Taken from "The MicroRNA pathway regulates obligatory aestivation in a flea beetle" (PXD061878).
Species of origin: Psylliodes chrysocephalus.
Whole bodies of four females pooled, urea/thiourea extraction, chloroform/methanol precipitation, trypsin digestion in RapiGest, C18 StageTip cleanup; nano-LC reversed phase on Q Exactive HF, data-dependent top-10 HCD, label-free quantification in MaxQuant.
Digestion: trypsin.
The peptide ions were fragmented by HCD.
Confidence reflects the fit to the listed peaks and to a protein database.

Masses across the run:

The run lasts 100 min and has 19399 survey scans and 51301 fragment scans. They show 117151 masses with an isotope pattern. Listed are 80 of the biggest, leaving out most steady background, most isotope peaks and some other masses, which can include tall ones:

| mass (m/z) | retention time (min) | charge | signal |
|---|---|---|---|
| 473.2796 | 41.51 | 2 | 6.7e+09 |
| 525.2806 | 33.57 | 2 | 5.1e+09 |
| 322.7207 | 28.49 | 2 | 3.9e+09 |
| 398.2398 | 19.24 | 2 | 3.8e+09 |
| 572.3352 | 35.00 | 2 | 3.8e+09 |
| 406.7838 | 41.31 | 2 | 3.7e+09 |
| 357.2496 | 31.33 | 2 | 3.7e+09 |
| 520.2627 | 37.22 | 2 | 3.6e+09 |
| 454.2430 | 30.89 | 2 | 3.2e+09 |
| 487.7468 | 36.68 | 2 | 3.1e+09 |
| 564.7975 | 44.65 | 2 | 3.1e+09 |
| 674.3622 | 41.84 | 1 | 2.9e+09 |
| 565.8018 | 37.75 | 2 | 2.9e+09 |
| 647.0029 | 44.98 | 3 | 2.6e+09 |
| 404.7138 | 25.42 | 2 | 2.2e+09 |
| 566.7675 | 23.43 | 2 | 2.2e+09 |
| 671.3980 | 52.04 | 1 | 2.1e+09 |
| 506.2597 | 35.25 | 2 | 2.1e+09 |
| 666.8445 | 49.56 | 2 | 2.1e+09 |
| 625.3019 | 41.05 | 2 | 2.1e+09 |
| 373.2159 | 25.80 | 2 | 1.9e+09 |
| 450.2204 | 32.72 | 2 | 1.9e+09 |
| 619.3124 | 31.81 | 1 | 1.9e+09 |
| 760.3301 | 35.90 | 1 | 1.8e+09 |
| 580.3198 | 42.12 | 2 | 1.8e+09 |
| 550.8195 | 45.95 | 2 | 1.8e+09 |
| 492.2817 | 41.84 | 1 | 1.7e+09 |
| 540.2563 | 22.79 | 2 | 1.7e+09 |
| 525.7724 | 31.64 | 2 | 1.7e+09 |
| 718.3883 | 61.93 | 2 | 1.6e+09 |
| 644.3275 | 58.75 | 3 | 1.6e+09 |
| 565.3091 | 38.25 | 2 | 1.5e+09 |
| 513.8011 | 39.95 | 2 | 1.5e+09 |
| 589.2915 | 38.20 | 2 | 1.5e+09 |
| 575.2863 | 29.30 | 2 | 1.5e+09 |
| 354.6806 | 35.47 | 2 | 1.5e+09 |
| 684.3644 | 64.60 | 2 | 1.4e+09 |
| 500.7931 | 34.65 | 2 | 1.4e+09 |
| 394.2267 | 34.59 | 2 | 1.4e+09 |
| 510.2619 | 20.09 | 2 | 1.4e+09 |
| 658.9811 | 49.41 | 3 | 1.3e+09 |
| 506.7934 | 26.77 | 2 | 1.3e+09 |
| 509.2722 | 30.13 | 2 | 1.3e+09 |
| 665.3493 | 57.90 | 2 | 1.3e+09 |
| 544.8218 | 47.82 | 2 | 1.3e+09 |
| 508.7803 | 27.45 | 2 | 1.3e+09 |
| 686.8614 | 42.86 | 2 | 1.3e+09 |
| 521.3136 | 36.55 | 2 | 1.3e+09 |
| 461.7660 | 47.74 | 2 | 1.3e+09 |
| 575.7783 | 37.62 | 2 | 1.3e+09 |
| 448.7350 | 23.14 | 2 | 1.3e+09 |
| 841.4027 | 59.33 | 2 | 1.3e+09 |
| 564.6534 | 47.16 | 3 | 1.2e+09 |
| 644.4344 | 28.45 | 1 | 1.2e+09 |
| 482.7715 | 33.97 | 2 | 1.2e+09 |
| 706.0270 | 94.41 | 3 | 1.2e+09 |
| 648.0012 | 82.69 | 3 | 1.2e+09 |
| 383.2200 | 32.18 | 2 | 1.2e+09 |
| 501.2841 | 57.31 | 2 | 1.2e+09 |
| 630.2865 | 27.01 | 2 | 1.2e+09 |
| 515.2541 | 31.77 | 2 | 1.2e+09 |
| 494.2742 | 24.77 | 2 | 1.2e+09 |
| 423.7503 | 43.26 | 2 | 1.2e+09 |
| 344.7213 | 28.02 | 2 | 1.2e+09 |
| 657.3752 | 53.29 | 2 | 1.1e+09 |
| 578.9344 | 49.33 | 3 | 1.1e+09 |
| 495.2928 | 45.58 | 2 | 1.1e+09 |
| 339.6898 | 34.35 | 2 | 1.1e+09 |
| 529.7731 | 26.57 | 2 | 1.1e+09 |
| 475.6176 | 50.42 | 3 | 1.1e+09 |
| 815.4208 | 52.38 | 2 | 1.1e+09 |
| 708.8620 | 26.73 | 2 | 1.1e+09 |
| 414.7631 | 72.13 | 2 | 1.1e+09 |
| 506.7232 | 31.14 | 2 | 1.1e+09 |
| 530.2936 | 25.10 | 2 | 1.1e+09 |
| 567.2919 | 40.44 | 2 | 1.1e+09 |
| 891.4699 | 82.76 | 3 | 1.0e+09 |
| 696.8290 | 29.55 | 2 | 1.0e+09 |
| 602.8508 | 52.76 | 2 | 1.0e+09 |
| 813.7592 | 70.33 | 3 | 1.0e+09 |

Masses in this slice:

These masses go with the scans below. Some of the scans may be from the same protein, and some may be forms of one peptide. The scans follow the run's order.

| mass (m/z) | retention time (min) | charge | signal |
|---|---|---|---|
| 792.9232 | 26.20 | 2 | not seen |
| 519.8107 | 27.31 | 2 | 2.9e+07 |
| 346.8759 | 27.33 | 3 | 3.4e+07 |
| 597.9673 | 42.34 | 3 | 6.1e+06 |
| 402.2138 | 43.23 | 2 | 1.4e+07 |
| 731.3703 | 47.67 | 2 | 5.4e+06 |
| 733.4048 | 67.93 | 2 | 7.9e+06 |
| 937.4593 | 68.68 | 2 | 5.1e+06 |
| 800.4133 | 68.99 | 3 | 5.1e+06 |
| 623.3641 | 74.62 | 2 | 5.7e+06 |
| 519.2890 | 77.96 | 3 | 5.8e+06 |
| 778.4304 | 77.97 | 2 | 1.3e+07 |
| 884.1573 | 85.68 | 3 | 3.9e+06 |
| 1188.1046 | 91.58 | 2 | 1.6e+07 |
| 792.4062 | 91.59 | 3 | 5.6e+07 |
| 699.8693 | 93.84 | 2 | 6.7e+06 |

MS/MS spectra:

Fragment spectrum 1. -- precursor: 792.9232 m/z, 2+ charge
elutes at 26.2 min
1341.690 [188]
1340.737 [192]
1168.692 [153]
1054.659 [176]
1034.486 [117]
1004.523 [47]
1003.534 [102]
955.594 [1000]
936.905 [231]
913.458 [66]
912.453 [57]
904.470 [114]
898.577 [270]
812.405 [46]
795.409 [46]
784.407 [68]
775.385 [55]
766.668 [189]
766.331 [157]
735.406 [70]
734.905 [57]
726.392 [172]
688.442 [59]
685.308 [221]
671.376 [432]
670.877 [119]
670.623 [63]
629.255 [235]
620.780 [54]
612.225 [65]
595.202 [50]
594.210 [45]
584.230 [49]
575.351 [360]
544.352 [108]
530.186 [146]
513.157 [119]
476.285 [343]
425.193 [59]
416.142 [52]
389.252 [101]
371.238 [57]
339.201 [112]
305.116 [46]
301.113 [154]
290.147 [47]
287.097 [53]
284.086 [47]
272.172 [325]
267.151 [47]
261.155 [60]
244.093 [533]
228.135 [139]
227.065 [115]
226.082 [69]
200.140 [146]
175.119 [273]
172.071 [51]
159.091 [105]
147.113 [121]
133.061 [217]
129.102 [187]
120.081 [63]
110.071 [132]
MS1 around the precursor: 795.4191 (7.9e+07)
Suggested sequence: DQGDNVGPLIVSNKK with an M+1 precursor 99%
Source protein: CDGSH iron-sulfur domain-containing protein 2 homologue (PSYICH_LOCUS2289, A0A9P0CHN1)
Ions assigned: 129.102 -> y1-18, 147.113 -> y1, 226.082 -> b2-18, 227.065 -> b2-17, 244.093 -> b2, 284.086 -> b3-17, 287.097 -> GDN internal, 301.113 -> b3, 371.238 -> y3-18, 389.252 -> y3, 416.142 -> b4, 476.285 -> y4, 513.157 -> b5-17, 530.186 -> b5, 575.351 -> y5, 612.225 -> b6-17, 629.255 -> b6, 670.877 -> y13(2+), 671.376 -> y13(2+)+i, 688.442 -> y6, 726.392 -> y14-17(2+), 734.905 -> y14(2+), 735.406 -> y14(2+)+i, 898.577 -> y8, 955.594 -> y9, 1054.659 -> y10, 1168.692 -> y11, 1340.737 -> y13

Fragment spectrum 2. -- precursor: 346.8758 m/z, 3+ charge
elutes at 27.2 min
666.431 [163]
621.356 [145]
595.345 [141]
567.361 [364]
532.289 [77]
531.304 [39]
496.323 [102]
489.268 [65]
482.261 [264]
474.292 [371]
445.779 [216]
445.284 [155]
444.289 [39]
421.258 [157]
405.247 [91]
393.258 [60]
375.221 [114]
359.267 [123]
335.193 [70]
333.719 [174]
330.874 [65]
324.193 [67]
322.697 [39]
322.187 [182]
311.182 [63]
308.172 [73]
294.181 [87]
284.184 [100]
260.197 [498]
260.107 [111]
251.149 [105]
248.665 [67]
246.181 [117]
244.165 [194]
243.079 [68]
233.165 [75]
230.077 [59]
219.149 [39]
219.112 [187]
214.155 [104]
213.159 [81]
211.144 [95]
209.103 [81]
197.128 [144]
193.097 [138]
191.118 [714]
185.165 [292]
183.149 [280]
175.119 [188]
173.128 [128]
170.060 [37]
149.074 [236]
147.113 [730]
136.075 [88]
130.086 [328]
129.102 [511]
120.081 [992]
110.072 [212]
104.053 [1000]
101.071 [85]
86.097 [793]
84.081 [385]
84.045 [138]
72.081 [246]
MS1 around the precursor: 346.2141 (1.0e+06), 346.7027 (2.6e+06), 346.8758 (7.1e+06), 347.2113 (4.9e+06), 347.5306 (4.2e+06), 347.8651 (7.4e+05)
Suggested sequence: MQLVAHLVK 99%
Source protein: CDGSH iron-sulfur domain-containing protein 2 homologue (PSYICH_LOCUS2289, A0A9P0CHN1)
Ions assigned: 72.081 -> imm. V, 84.045 -> imm. Q-17, 84.081 -> imm. K-17, 86.097 -> imm. L/I, 101.071 -> imm. Q, 104.053 -> imm. M, 110.072 -> imm. H, 129.102 -> y1-18, 130.086 -> y1-17, 147.113 -> y1, 243.079 -> b2-17, 246.181 -> y2, 248.665 -> y4(2+), 260.107 -> b2, 284.184 -> y5(2+), 308.172 -> VAH internal, 322.187 -> AHL internal, 333.719 -> y6(2+), 359.267 -> y3, 421.258 -> LVAH internal, 445.779 -> y8-17(2+), 496.323 -> y4, 567.361 -> y5, 666.431 -> y6

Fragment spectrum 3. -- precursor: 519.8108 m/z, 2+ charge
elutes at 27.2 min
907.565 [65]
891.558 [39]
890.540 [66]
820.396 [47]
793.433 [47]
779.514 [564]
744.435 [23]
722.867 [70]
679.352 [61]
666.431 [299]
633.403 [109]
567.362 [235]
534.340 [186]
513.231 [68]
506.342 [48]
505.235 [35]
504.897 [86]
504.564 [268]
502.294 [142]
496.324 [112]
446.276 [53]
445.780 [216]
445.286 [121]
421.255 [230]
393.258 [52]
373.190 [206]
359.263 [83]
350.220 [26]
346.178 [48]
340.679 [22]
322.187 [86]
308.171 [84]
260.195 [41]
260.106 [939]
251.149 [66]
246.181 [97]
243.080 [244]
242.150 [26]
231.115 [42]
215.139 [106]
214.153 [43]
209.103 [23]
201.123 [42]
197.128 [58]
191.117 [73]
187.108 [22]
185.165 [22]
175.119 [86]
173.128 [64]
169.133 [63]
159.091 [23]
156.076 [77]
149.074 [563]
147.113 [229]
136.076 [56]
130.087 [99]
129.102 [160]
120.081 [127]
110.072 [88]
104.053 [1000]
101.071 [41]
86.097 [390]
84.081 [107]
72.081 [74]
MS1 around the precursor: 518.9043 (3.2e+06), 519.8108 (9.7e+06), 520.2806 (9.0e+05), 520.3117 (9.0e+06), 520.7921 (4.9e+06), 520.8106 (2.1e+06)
The same neutral mass as scan 2, at another charge and at about the same time. The peaks in common include scan 2's b2, y1, y2, y3, y4, y5 and y6.
Suggested sequence: MQLVAHLVK 99%
Source protein: CDGSH iron-sulfur domain-containing protein 2 homologue (PSYICH_LOCUS2289, A0A9P0CHN1)
Ions assigned: 72.081 -> imm. V, 84.081 -> imm. K-17, 86.097 -> imm. L/I, 101.071 -> imm. Q, 104.053 -> imm. M, 110.072 -> imm. H, 129.102 -> y1-18, 130.087 -> y1-17, 147.113 -> y1, 209.103 -> AH internal, 214.153 -> QL-28 internal, 242.150 -> QL internal, 243.080 -> b2-17, 246.181 -> y2, 251.149 -> HL internal, 260.106 -> b2, 308.171 -> VAH internal, 322.187 -> AHL internal, 340.679 -> b6(2+), 350.220 -> HLV internal, 359.263 -> y3, 373.190 -> b3, 421.255 -> LVAH internal, 445.780 -> y8-17(2+), 496.324 -> y4, 567.362 -> y5, 666.431 -> y6, 779.514 -> y7, 793.433 -> b7, 890.540 -> y8-17, 907.565 -> y8

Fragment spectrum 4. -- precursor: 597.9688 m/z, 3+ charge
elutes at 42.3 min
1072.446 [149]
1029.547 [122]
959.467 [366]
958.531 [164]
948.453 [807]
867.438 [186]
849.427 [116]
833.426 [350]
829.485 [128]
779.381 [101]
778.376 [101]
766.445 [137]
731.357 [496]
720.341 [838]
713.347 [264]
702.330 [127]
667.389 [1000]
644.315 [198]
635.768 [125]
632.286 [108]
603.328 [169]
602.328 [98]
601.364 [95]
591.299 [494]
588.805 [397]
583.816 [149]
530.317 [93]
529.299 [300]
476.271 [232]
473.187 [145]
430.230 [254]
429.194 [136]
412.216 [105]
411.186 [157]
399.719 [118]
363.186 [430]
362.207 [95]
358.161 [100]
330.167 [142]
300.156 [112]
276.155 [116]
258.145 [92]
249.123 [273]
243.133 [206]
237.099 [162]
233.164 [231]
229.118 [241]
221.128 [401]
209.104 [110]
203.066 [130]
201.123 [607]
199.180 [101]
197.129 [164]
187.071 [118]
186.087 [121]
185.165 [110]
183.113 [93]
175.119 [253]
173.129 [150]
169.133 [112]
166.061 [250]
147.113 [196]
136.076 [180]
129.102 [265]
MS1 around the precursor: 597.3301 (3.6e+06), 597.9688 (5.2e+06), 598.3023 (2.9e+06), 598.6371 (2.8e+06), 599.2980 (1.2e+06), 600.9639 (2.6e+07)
Suggested sequence: SDKVVDSIDIEDISEK 99%
Source protein: CDGSH iron-sulfur domain-containing protein 2 homologue (PSYICH_LOCUS2289, A0A9P0CHN1)
Ions assigned: 129.102 -> y1-18, 147.113 -> y1, 173.129 -> SI-28 internal, 183.113 -> SI-18 internal, 201.123 -> SI internal, 203.066 -> b2, 229.118 -> ID internal, 243.133 -> IE internal, 258.145 -> y2-18, 276.155 -> y2, 330.167 -> ISE internal, 358.161 -> DIE internal, 363.186 -> y3, 412.216 -> b4-18, 430.230 -> b4, 473.187 -> DIED internal, 476.271 -> y4, 529.299 -> b5, 591.299 -> y5, 702.330 -> y6-18, 713.347 -> b7-18, 720.341 -> y6, 731.357 -> b7, 833.426 -> y7, 948.453 -> y8, 959.467 -> b9

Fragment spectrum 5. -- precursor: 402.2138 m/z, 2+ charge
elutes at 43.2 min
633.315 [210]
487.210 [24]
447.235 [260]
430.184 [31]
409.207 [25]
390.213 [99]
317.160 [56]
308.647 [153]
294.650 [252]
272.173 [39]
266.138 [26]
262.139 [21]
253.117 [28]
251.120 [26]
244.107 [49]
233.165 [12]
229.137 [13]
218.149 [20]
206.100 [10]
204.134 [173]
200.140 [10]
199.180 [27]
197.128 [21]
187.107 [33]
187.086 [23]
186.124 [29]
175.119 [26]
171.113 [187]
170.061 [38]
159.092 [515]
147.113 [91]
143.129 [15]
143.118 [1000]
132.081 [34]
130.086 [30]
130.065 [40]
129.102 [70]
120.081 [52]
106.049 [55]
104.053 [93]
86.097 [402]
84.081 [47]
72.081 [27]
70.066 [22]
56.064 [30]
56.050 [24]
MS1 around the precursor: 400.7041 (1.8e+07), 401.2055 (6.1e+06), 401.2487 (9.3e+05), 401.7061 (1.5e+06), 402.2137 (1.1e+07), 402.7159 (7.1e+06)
Suggested sequence: GLWGWGK 99%
Source protein: Signal recognition particle subunit SRP68 (PSYICH_LOCUS7921, A0A9P0CZQ6)
Ions assigned: 84.081 -> imm. K-17, 86.097 -> imm. L/I, 129.102 -> y1-18, 130.086 -> y1-17, 143.118 -> a2, 147.113 -> y1, 159.092 -> imm. W, 171.113 -> b2, 186.124 -> y2-18, 187.107 -> y2-17, 204.134 -> y2, 244.107 -> WG internal, 308.647 -> y5-17(2+), 317.160 -> y5(2+), 390.213 -> y3, 430.184 -> WGW internal, 447.235 -> y4, 487.210 -> WGWG internal, 633.315 -> y5

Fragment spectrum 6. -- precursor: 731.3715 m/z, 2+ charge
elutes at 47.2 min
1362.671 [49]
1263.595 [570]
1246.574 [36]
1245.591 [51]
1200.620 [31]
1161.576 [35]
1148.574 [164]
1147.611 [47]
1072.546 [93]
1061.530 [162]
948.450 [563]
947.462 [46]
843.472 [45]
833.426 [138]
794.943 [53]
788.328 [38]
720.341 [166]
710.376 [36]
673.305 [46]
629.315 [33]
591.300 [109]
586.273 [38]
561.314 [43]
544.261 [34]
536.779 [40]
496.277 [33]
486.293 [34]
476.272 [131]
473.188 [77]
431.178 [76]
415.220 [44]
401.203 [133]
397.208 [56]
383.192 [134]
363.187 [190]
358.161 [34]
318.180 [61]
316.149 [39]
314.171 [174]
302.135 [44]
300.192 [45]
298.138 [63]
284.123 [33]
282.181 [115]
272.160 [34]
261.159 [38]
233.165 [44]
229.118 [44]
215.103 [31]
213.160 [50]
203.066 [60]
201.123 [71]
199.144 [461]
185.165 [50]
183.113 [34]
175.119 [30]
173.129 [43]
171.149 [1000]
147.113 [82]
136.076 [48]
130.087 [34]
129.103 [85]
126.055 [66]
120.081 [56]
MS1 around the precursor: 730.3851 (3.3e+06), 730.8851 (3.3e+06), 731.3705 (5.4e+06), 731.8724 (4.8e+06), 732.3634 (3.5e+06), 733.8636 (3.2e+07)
Against scan 4, the neutral mass is about 330.16 Da lighter. The peaks in common include scan 4's y1, y3, y4, y5, y6, y7 and y8. Shifted by that mass: that scan's b5 to 199.144 (b2 here), b7 to 401.203 (b4 here), b9 to 629.315 (b6 here).
Suggested sequence: VVDSIDIEDISEK 99%
Source protein: CDGSH iron-sulfur domain-containing protein 2 homologue (PSYICH_LOCUS2289, A0A9P0CHN1)
Ions assigned: 129.103 -> y1-18, 130.087 -> y1-17, 147.113 -> y1, 171.149 -> a2, 173.129 -> SI-28 internal, 183.113 -> SI-18 internal, 199.144 -> b2, 201.123 -> SI internal, 203.066 -> DS internal, 215.103 -> VD internal, 229.118 -> ID internal, 284.123 -> VDS-18 internal, 298.138 -> DSI-18 internal, 302.135 -> VDS internal, 314.171 -> b3, 316.149 -> DSI internal, 358.161 -> DIE internal, 363.187 -> y3, 383.192 -> b4-18, 401.203 -> b4, 415.220 -> VDSI internal, 431.178 -> DSID internal, 473.188 -> DIED internal, 476.272 -> y4, 496.277 -> b5-18, 591.300 -> y5, 629.315 -> b6, 720.341 -> y6, 833.426 -> y7, 948.450 -> y8, 1061.530 -> y9, 1148.574 -> y10, 1245.591 -> y11-18, 1246.574 -> y11-17, 1263.595 -> y11, 1362.671 -> y12

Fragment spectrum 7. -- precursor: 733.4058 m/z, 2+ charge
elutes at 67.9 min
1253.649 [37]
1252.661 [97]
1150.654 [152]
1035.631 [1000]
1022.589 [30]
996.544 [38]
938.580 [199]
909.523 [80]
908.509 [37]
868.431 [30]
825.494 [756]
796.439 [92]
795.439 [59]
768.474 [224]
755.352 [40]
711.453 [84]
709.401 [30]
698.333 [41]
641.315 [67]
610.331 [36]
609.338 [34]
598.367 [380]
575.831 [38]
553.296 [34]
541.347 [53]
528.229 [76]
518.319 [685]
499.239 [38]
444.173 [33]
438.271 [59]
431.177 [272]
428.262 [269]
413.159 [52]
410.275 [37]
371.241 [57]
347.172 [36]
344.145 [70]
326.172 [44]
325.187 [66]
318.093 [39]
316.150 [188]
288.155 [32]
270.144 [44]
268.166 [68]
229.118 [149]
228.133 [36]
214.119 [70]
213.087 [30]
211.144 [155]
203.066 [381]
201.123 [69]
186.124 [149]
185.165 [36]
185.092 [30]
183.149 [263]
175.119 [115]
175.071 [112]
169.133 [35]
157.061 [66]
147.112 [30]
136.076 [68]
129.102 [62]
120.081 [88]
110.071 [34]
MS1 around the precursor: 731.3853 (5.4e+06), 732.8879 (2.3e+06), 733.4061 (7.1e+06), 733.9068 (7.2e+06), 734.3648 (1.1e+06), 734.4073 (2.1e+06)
Suggested sequence: SDLDPLGGIGIGPVR 99%
Source protein: Proteasome inhibitor PI31 subunit (PSYICH_LOCUS11603, A0A9P0D2Y6)
Ions assigned: 175.071 -> a2, 175.119 -> y1, 183.149 -> PL-28 internal, 185.092 -> DP-28 internal, 201.123 -> DL-28 internal, 203.066 -> b2, 211.144 -> PL internal, 213.087 -> DP internal, 228.133 -> LGG internal, 229.118 -> DL internal, 268.166 -> PLG internal, 288.155 -> a3, 316.150 -> b3, 325.187 -> PLGG internal, 326.172 -> LDP internal, 344.145 -> DLD internal, 371.241 -> y3, 428.262 -> y4, 431.177 -> b4, 438.271 -> PLGGI internal, 518.319 -> y11(2+), 528.229 -> b5, 541.347 -> y5, 575.831 -> y12(2+), 598.367 -> y6, 641.315 -> b6, 698.333 -> b7, 711.453 -> y7, 755.352 -> b8, 768.474 -> y8, 825.494 -> y9, 938.580 -> y10, 1035.631 -> y11, 1150.654 -> y12

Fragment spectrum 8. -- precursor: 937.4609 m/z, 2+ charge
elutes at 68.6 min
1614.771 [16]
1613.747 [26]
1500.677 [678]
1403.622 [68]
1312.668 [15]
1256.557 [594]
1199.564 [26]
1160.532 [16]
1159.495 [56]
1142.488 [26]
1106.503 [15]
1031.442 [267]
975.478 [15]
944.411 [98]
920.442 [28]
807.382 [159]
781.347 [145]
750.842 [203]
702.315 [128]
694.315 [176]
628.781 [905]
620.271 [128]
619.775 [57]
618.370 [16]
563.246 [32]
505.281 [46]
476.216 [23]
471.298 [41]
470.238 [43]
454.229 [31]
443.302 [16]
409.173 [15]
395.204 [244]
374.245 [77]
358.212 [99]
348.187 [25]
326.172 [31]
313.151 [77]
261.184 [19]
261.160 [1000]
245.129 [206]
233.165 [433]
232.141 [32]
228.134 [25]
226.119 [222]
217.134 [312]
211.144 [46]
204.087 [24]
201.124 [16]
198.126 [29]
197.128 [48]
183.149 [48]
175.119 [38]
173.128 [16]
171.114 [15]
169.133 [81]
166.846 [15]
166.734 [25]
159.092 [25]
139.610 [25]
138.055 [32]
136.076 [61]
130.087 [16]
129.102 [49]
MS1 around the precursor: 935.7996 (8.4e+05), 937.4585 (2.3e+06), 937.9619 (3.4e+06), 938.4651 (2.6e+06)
Suggested sequence: IFIPFPQSYSPSDYGR 99%
Source protein: Proteasome inhibitor PI31 subunit (PSYICH_LOCUS11603, A0A9P0D2Y6)
Ions assigned: 136.076 -> imm. Y, 175.119 -> y1, 183.149 -> IP-28 internal, 198.126 -> PQ-28 internal, 211.144 -> IP internal, 217.134 -> PF-28 internal, 226.119 -> PQ internal, 232.141 -> y2, 233.165 -> a2, 245.129 -> PF internal, 261.160 -> b2, 313.151 -> PQS internal, 358.212 -> FIP internal, 374.245 -> b3, 395.204 -> y3, 443.302 -> a4, 470.238 -> PFPQ internal, 471.298 -> b4, 476.216 -> PQSY internal, 505.281 -> FIPF internal, 563.246 -> PQSYS internal, 618.370 -> b5, 619.775 -> y11-18(2+), 620.271 -> y11-17(2+), 628.781 -> y11(2+), 694.315 -> y6, 702.315 -> y12(2+), 750.842 -> y13(2+), 781.347 -> y7, 807.382 -> y14(2+), 944.411 -> y8, 1031.442 -> y9, 1159.495 -> y10, 1256.557 -> y11, 1403.622 -> y12, 1500.677 -> y13, 1613.747 -> y14

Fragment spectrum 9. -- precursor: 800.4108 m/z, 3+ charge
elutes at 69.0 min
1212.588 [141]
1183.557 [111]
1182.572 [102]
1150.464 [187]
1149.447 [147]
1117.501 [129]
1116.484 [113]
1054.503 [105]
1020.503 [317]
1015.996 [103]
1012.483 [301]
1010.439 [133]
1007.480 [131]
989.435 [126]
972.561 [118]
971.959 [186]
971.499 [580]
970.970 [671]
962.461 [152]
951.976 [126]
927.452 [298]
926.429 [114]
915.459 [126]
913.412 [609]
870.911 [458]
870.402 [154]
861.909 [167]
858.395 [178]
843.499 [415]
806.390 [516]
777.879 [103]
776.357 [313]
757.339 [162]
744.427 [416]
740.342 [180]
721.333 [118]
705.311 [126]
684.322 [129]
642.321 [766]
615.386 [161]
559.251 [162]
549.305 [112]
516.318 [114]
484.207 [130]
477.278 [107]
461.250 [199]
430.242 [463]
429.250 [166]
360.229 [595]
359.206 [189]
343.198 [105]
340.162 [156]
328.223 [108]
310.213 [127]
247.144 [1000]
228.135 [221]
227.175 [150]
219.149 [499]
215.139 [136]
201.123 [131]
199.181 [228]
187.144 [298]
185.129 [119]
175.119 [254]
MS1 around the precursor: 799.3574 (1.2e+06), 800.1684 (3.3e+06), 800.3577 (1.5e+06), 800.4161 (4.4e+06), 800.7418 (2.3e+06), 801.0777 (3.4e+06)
Suggested sequence: VFLVSIEGLNDSLVHAEDSQAR 99%
Source protein: Signal recognition particle subunit SRP68 (PSYICH_LOCUS7921, A0A9P0CZQ6)
Ions assigned: 175.119 -> y1, 201.123 -> SI internal, 219.149 -> a2, 228.135 -> LN internal, 247.144 -> b2, 360.229 -> b3, 461.250 -> y4, 559.251 -> y5-17, 705.311 -> y6, 721.333 -> y13(2+), 776.357 -> y7, 777.879 -> y14(2+), 806.390 -> y15(2+), 861.909 -> y16-18(2+), 870.911 -> y16(2+), 913.412 -> y8, 927.452 -> y17(2+), 962.461 -> y18-17(2+), 970.970 -> y18(2+), 1012.483 -> y9, 1020.503 -> y19(2+), 1212.588 -> y11

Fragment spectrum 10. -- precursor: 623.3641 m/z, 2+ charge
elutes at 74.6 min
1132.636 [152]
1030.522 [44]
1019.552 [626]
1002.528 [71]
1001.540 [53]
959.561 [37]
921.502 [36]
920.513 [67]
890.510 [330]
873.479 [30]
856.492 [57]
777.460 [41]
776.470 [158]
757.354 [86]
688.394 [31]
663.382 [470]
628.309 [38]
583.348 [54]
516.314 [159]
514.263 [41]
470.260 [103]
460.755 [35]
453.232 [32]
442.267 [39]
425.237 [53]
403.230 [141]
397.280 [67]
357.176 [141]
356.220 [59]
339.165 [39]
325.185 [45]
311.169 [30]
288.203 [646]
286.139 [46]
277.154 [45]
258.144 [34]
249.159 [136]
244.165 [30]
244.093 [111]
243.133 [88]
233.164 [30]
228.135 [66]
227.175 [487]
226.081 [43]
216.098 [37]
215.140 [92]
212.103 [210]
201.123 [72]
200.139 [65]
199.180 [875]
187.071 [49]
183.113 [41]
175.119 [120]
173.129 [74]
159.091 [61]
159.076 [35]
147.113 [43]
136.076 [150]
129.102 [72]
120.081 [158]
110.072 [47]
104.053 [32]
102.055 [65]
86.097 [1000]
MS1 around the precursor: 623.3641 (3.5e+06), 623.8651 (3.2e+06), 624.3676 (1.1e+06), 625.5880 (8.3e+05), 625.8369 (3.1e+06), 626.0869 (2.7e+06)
Suggested sequence: ILENLFIDLR 99%
Source protein: Signal recognition particle subunit SRP68 (PSYICH_LOCUS7921, A0A9P0CZQ6)
Ions assigned: 86.097 -> imm. L/I, 102.055 -> imm. E, 120.081 -> imm. F, 175.119 -> y1, 199.180 -> a2, 200.139 -> NL-28 internal, 215.140 -> LE-28 internal, 216.098 -> EN-28 internal, 226.081 -> EN-18 internal, 227.175 -> b2, 228.135 -> NL internal, 243.133 -> LE internal, 244.093 -> EN internal, 288.203 -> y2, 339.165 -> LEN-18 internal, 356.220 -> b3, 357.176 -> LEN internal, 403.230 -> y3, 442.267 -> a4, 453.232 -> b4-17, 470.260 -> b4, 516.314 -> y4, 583.348 -> b5, 663.382 -> y5, 776.470 -> y6, 873.479 -> y7-17, 890.510 -> y7, 1001.540 -> y8-18, 1002.528 -> y8-17, 1019.552 -> y8, 1132.636 -> y9

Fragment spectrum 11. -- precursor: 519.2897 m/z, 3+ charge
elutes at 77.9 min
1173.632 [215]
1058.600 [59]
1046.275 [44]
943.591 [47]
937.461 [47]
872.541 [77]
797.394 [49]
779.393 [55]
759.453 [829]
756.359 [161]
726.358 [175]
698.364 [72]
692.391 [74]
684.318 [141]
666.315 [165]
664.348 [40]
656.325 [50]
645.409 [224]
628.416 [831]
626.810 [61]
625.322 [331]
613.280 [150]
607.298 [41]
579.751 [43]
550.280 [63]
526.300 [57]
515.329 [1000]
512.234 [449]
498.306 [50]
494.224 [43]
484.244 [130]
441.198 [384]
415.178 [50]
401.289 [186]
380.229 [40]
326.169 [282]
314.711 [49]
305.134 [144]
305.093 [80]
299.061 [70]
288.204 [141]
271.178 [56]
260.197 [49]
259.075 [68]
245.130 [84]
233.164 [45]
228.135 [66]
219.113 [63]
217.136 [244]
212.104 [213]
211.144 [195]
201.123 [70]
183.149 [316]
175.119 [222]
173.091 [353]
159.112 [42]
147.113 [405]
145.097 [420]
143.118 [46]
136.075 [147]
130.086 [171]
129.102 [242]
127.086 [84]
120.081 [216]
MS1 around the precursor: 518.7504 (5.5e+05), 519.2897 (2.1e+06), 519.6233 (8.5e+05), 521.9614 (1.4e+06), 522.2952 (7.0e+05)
Suggested sequence: ATPLDDAIMINLIR 99%
Source protein: Proteasome inhibitor PI31 subunit (PSYICH_LOCUS11603, A0A9P0D2Y6)
Ions assigned: 145.097 -> a2, 173.091 -> b2, 175.119 -> y1, 183.149 -> PL-28 internal, 211.144 -> PL internal, 217.136 -> IM-28 internal, 228.135 -> IN internal, 245.130 -> IM internal, 271.178 -> y2-17, 288.204 -> y2, 314.711 -> y5(2+), 326.169 -> PLD internal, 380.229 -> y6(2+), 401.289 -> y3, 441.198 -> PLDD internal, 498.306 -> y4-17, 512.234 -> PLDDA internal, 515.329 -> y4, 613.280 -> b6, 625.322 -> PLDDAI internal, 628.416 -> y5, 656.325 -> a7, 666.315 -> b7-18, 684.318 -> b7, 692.391 -> y12(2+), 759.453 -> y6, 779.393 -> b8-18, 797.394 -> b8, 872.541 -> y7, 943.591 -> y8, 1058.600 -> y9, 1173.632 -> y10

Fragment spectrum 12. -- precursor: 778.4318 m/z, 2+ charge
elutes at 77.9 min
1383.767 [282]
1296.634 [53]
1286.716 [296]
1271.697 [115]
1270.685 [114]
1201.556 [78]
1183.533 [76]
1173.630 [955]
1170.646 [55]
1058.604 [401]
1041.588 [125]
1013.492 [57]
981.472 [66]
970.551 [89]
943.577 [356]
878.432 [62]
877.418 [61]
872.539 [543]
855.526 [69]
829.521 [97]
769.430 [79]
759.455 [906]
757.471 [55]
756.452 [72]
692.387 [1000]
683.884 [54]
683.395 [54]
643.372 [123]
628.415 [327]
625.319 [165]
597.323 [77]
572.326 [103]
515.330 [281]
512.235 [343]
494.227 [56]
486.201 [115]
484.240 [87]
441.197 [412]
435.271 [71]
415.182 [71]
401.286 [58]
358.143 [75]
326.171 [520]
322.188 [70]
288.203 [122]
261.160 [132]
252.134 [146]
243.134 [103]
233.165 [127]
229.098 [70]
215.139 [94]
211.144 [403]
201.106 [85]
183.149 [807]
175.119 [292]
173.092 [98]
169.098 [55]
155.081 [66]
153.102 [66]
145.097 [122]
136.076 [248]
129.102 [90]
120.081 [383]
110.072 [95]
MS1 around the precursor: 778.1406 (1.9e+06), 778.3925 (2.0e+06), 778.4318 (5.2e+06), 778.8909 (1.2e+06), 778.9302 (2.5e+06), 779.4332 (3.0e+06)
The same neutral mass as scan 11, at another charge and at about the same time. The peaks in common include that scan's y4, y5, y6, y7, y8, y9, y10 and y12(2+).
Suggested sequence: ATPLDDAIMINLIR 99%
Source protein: Proteasome inhibitor PI31 subunit (PSYICH_LOCUS11603, A0A9P0D2Y6)
Ions assigned: 145.097 -> a2, 155.081 -> b2-18, 173.092 -> b2, 175.119 -> y1, 183.149 -> PL-28 internal, 211.144 -> PL internal, 252.134 -> b3-18, 288.203 -> y2, 326.171 -> PLD internal, 401.286 -> y3, 415.182 -> LDDA internal, 441.197 -> PLDD internal, 512.235 -> PLDDA internal, 515.330 -> y4, 625.319 -> PLDDAI internal, 628.415 -> y5, 692.387 -> y12(2+), 759.455 -> y6, 769.430 -> prec-18(2+), 872.539 -> y7, 943.577 -> y8, 1058.604 -> y9, 1173.630 -> y10, 1286.716 -> y11, 1383.767 -> y12

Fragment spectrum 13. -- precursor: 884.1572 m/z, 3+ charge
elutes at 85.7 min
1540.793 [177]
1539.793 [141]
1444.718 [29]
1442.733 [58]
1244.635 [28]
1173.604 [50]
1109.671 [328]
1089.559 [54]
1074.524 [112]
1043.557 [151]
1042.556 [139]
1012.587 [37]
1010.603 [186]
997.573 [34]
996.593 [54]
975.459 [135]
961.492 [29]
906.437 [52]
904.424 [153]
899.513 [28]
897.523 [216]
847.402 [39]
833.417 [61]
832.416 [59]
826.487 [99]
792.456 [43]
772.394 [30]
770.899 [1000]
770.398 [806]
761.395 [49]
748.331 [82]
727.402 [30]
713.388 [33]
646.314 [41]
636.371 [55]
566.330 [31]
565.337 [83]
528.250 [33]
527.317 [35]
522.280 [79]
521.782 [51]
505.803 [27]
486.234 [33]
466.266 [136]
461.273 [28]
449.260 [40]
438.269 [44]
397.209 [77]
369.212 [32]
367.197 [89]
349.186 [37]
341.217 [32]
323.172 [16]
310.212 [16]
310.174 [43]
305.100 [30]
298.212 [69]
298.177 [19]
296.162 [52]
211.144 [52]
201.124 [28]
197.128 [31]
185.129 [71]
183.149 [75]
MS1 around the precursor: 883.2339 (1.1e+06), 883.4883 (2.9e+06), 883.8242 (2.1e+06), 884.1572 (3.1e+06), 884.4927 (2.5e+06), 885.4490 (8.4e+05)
Suggested sequence: LGIKDWLALVPPTAVVAGVGYMSYK with an M+2 precursor 99%
Source protein: CDGSH iron-sulfur domain-containing protein 2 homologue (PSYICH_LOCUS2289, A0A9P0CHN1)
Ions assigned: 185.129 -> LA internal, 197.128 -> VP internal, 296.162 -> PPT internal, 298.212 -> LAL internal, 310.174 -> y2, 310.212 -> LVP internal, 341.217 -> AVVA internal, 367.197 -> PPTA internal, 369.212 -> PTAV internal, 397.209 -> y3, 449.260 -> b8(2+), 466.266 -> PPTAV internal, 486.234 -> DWLA internal, 505.803 -> b9(2+), 527.317 -> b5, 528.250 -> y4, 565.337 -> PPTAVV internal, 713.388 -> b6, 748.331 -> y6, 761.395 -> y15-18(2+), 770.398 -> y15(2+), 770.899 -> y15(2+)+i, 826.487 -> b7, 847.402 -> y7, 897.523 -> b8, 904.424 -> y8, 975.459 -> y9, 1010.603 -> b9, 1074.524 -> y10, 1109.671 -> b10, 1173.604 -> y11, 1244.635 -> y12, 1442.733 -> y14, 1539.793 -> y15, 1540.793 -> y15+i

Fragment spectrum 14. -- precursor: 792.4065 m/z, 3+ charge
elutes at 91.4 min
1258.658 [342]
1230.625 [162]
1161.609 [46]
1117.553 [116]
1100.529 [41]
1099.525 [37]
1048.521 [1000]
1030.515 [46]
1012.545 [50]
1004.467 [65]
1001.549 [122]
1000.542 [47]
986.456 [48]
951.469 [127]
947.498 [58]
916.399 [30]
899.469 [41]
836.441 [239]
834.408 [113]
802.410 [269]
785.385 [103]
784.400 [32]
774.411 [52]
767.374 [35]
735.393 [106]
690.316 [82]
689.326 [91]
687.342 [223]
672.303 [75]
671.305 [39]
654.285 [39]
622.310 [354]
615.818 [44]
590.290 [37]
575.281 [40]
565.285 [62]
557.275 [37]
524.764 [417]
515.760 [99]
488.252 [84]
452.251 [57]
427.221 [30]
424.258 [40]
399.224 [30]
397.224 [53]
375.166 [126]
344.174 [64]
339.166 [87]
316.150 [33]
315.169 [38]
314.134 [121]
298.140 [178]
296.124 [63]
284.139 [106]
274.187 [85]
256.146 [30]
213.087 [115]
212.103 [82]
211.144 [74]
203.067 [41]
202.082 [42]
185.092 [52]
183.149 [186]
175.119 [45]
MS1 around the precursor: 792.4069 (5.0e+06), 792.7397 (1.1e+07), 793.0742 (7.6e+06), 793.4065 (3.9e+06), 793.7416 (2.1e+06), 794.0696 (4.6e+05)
Suggested sequence: DSIPNYLSNLPIPDTIGGWFR 99%
Source protein: CDGSH iron-sulfur domain-containing protein 2 homologue (PSYICH_LOCUS2289, A0A9P0CHN1)
Ions assigned: 175.119 -> y1, 183.149 -> IP-28 internal, 185.092 -> PD-28 internal, 202.082 -> SN internal, 203.067 -> b2, 211.144 -> IP internal, 212.103 -> PN internal, 213.087 -> PD internal, 296.124 -> PDT-18 internal, 298.140 -> b3-18, 314.134 -> PDT internal, 315.169 -> LSN internal, 316.150 -> b3, 375.166 -> PNY internal, 427.221 -> IPDT internal, 488.252 -> IPNY internal, 515.760 -> y9-18(2+), 524.764 -> y9(2+), 565.285 -> y4, 575.281 -> PNYLS internal, 622.310 -> y5, 672.303 -> b6-18, 689.326 -> PNYLSN internal, 690.316 -> b6, 735.393 -> y6, 785.385 -> b7-18, 836.441 -> y7, 951.469 -> y8, 986.456 -> b9-18, 1004.467 -> b9, 1048.521 -> y9, 1100.529 -> b10-17, 1117.553 -> b10, 1161.609 -> y10, 1258.658 -> y11

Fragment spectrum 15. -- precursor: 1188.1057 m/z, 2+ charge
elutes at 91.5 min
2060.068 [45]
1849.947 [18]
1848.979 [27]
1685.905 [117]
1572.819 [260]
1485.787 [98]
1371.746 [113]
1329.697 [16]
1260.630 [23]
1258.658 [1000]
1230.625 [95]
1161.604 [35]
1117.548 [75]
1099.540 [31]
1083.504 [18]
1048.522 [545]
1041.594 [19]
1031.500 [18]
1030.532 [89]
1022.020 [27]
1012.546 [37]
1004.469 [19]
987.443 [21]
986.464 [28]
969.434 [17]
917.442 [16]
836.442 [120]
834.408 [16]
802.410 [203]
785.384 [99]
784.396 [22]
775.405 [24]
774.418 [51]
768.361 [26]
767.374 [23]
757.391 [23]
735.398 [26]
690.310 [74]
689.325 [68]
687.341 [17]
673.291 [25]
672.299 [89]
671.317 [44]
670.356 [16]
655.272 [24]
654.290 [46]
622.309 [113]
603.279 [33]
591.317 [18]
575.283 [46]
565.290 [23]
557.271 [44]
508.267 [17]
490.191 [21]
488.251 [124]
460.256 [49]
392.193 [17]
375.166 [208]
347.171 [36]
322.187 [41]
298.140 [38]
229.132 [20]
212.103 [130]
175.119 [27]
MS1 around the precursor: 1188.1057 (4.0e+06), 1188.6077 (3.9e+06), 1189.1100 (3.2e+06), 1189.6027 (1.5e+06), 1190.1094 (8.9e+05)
The same neutral mass as scan 14, at another charge and at about the same time. Recurring here: that scan's y1, y4, y5, y6, y7, y9, y10 and y11.
Suggested sequence: DSIPNYLSNLPIPDTIGGWFR 99%
Source protein: CDGSH iron-sulfur domain-containing protein 2 homologue (PSYICH_LOCUS2289, A0A9P0CHN1)
Ions assigned: 175.119 -> y1, 212.103 -> PN internal, 298.140 -> b3-18, 322.187 -> y2, 375.166 -> PNY internal, 488.251 -> IPNY internal, 508.267 -> y3, 565.290 -> y4, 575.283 -> PNYLS internal, 622.309 -> y5, 672.299 -> b6-18, 689.325 -> PNYLSN internal, 690.310 -> b6, 735.398 -> y6, 785.384 -> b7-18, 836.442 -> y7, 986.464 -> b9-18, 987.443 -> b9-17, 1004.469 -> b9, 1022.020 -> y18-17(2+), 1030.532 -> y18(2+), 1031.500 -> y9-17, 1048.522 -> y9, 1099.540 -> b10-18, 1117.548 -> b10, 1161.604 -> y10, 1258.658 -> y11, 1371.746 -> y12, 1485.787 -> y13, 1572.819 -> y14, 1685.905 -> y15, 1848.979 -> y16, 1849.947 -> b18-18, 2060.068 -> y18

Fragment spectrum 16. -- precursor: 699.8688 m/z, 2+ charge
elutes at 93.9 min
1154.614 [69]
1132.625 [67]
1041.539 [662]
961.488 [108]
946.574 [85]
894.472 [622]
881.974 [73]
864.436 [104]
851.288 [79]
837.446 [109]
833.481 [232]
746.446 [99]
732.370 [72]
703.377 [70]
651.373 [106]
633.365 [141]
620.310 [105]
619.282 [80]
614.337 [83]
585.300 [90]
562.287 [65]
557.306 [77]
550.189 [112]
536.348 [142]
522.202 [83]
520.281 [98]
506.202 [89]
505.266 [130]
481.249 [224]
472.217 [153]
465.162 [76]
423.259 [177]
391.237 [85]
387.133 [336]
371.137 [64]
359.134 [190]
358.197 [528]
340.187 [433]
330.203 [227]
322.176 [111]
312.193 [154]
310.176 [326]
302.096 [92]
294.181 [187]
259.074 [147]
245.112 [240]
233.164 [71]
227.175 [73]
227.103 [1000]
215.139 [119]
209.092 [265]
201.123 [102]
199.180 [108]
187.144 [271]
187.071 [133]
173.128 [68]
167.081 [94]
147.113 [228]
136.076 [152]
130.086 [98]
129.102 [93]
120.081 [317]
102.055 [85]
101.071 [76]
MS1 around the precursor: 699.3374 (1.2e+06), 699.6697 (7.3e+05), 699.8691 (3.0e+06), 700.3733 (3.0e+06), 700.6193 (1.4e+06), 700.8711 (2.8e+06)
Suggested sequence: (+42.01)-TTLFGWDLLYK 99%
Source protein: Proteasome inhibitor PI31 subunit (PSYICH_LOCUS11603, A0A9P0D2Y6)
Ions assigned: 120.081 -> imm. F, 129.102 -> y1-18, 130.086 -> y1-17, 136.076 -> imm. Y, 147.113 -> y1, 187.144 -> TL-28 internal, 199.180 -> LL-28 internal, 215.139 -> TL internal, 227.103 -> b2-18, 227.175 -> LL internal, 245.112 -> b2, 310.176 -> y2, 330.203 -> a3, 340.187 -> b3-18, 358.197 -> b3, 359.134 -> GWD internal, 423.259 -> y3, 472.217 -> GWDL internal, 505.266 -> b4, 506.202 -> FGWD internal, 536.348 -> y4, 562.287 -> b5, 633.365 -> y5-18, 651.373 -> y5, 837.446 -> y6, 894.472 -> y7, 1041.539 -> y8, 1154.614 -> y9

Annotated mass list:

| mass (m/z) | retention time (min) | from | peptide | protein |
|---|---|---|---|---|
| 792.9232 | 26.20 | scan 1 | DQGDNVGPLIVSNKK with an M+1 precursor | CDGSH iron-sulfur domain-containing protein 2 homologue (A0A9P0CHN1) |
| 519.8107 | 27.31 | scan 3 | MQLVAHLVK | CDGSH iron-sulfur domain-containing protein 2 homologue (A0A9P0CHN1) |
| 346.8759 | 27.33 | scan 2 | MQLVAHLVK | CDGSH iron-sulfur domain-containing protein 2 homologue (A0A9P0CHN1) |
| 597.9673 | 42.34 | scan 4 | SDKVVDSIDIEDISEK | CDGSH iron-sulfur domain-containing protein 2 homologue (A0A9P0CHN1) |
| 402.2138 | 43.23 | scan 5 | GLWGWGK | Signal recognition particle subunit SRP68 (A0A9P0CZQ6) |
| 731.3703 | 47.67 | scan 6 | VVDSIDIEDISEK | CDGSH iron-sulfur domain-containing protein 2 homologue (A0A9P0CHN1) |
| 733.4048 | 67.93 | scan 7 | SDLDPLGGIGIGPVR | Proteasome inhibitor PI31 subunit (A0A9P0D2Y6) |
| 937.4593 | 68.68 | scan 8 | IFIPFPQSYSPSDYGR | Proteasome inhibitor PI31 subunit (A0A9P0D2Y6) |
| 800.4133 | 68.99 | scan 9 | VFLVSIEGLNDSLVHAEDSQAR | Signal recognition particle subunit SRP68 (A0A9P0CZQ6) |
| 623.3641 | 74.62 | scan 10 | ILENLFIDLR | Signal recognition particle subunit SRP68 (A0A9P0CZQ6) |
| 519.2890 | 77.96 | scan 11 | ATPLDDAIMINLIR | Proteasome inhibitor PI31 subunit (A0A9P0D2Y6) |
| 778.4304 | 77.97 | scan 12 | ATPLDDAIMINLIR | Proteasome inhibitor PI31 subunit (A0A9P0D2Y6) |
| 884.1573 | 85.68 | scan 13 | LGIKDWLALVPPTAVVAGVGYMSYK with an M+2 precursor | CDGSH iron-sulfur domain-containing protein 2 homologue (A0A9P0CHN1) |
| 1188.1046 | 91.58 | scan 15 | DSIPNYLSNLPIPDTIGGWFR | CDGSH iron-sulfur domain-containing protein 2 homologue (A0A9P0CHN1) |
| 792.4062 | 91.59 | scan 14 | DSIPNYLSNLPIPDTIGGWFR | CDGSH iron-sulfur domain-containing protein 2 homologue (A0A9P0CHN1) |
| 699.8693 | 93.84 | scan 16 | (+42.01)-TTLFGWDLLYK | Proteasome inhibitor PI31 subunit (A0A9P0D2Y6) |

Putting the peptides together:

- Scans 1, 2, 3, 4, 6, 13, 14 and 15: 6 peptides of CDGSH iron-sulfur domain-containing protein 2 homologue (PSYICH_LOCUS2289, A0A9P0CHN1). These scans cover residues 1-55, 80-95 and 120-134 of its 134 residues.
- Scans 5, 9 and 10: 3 peptides of Signal recognition particle subunit SRP68 (PSYICH_LOCUS7921, A0A9P0CZQ6). These scans cover residues 279-300, 303-312 and 566-572 of its 572 residues.
- Scans 7, 8, 11, 12 and 16: 4 peptides of Proteasome inhibitor PI31 subunit (PSYICH_LOCUS11603, A0A9P0D2Y6). These scans cover residues 2-12, 82-95 and 176-206 of its 284 residues.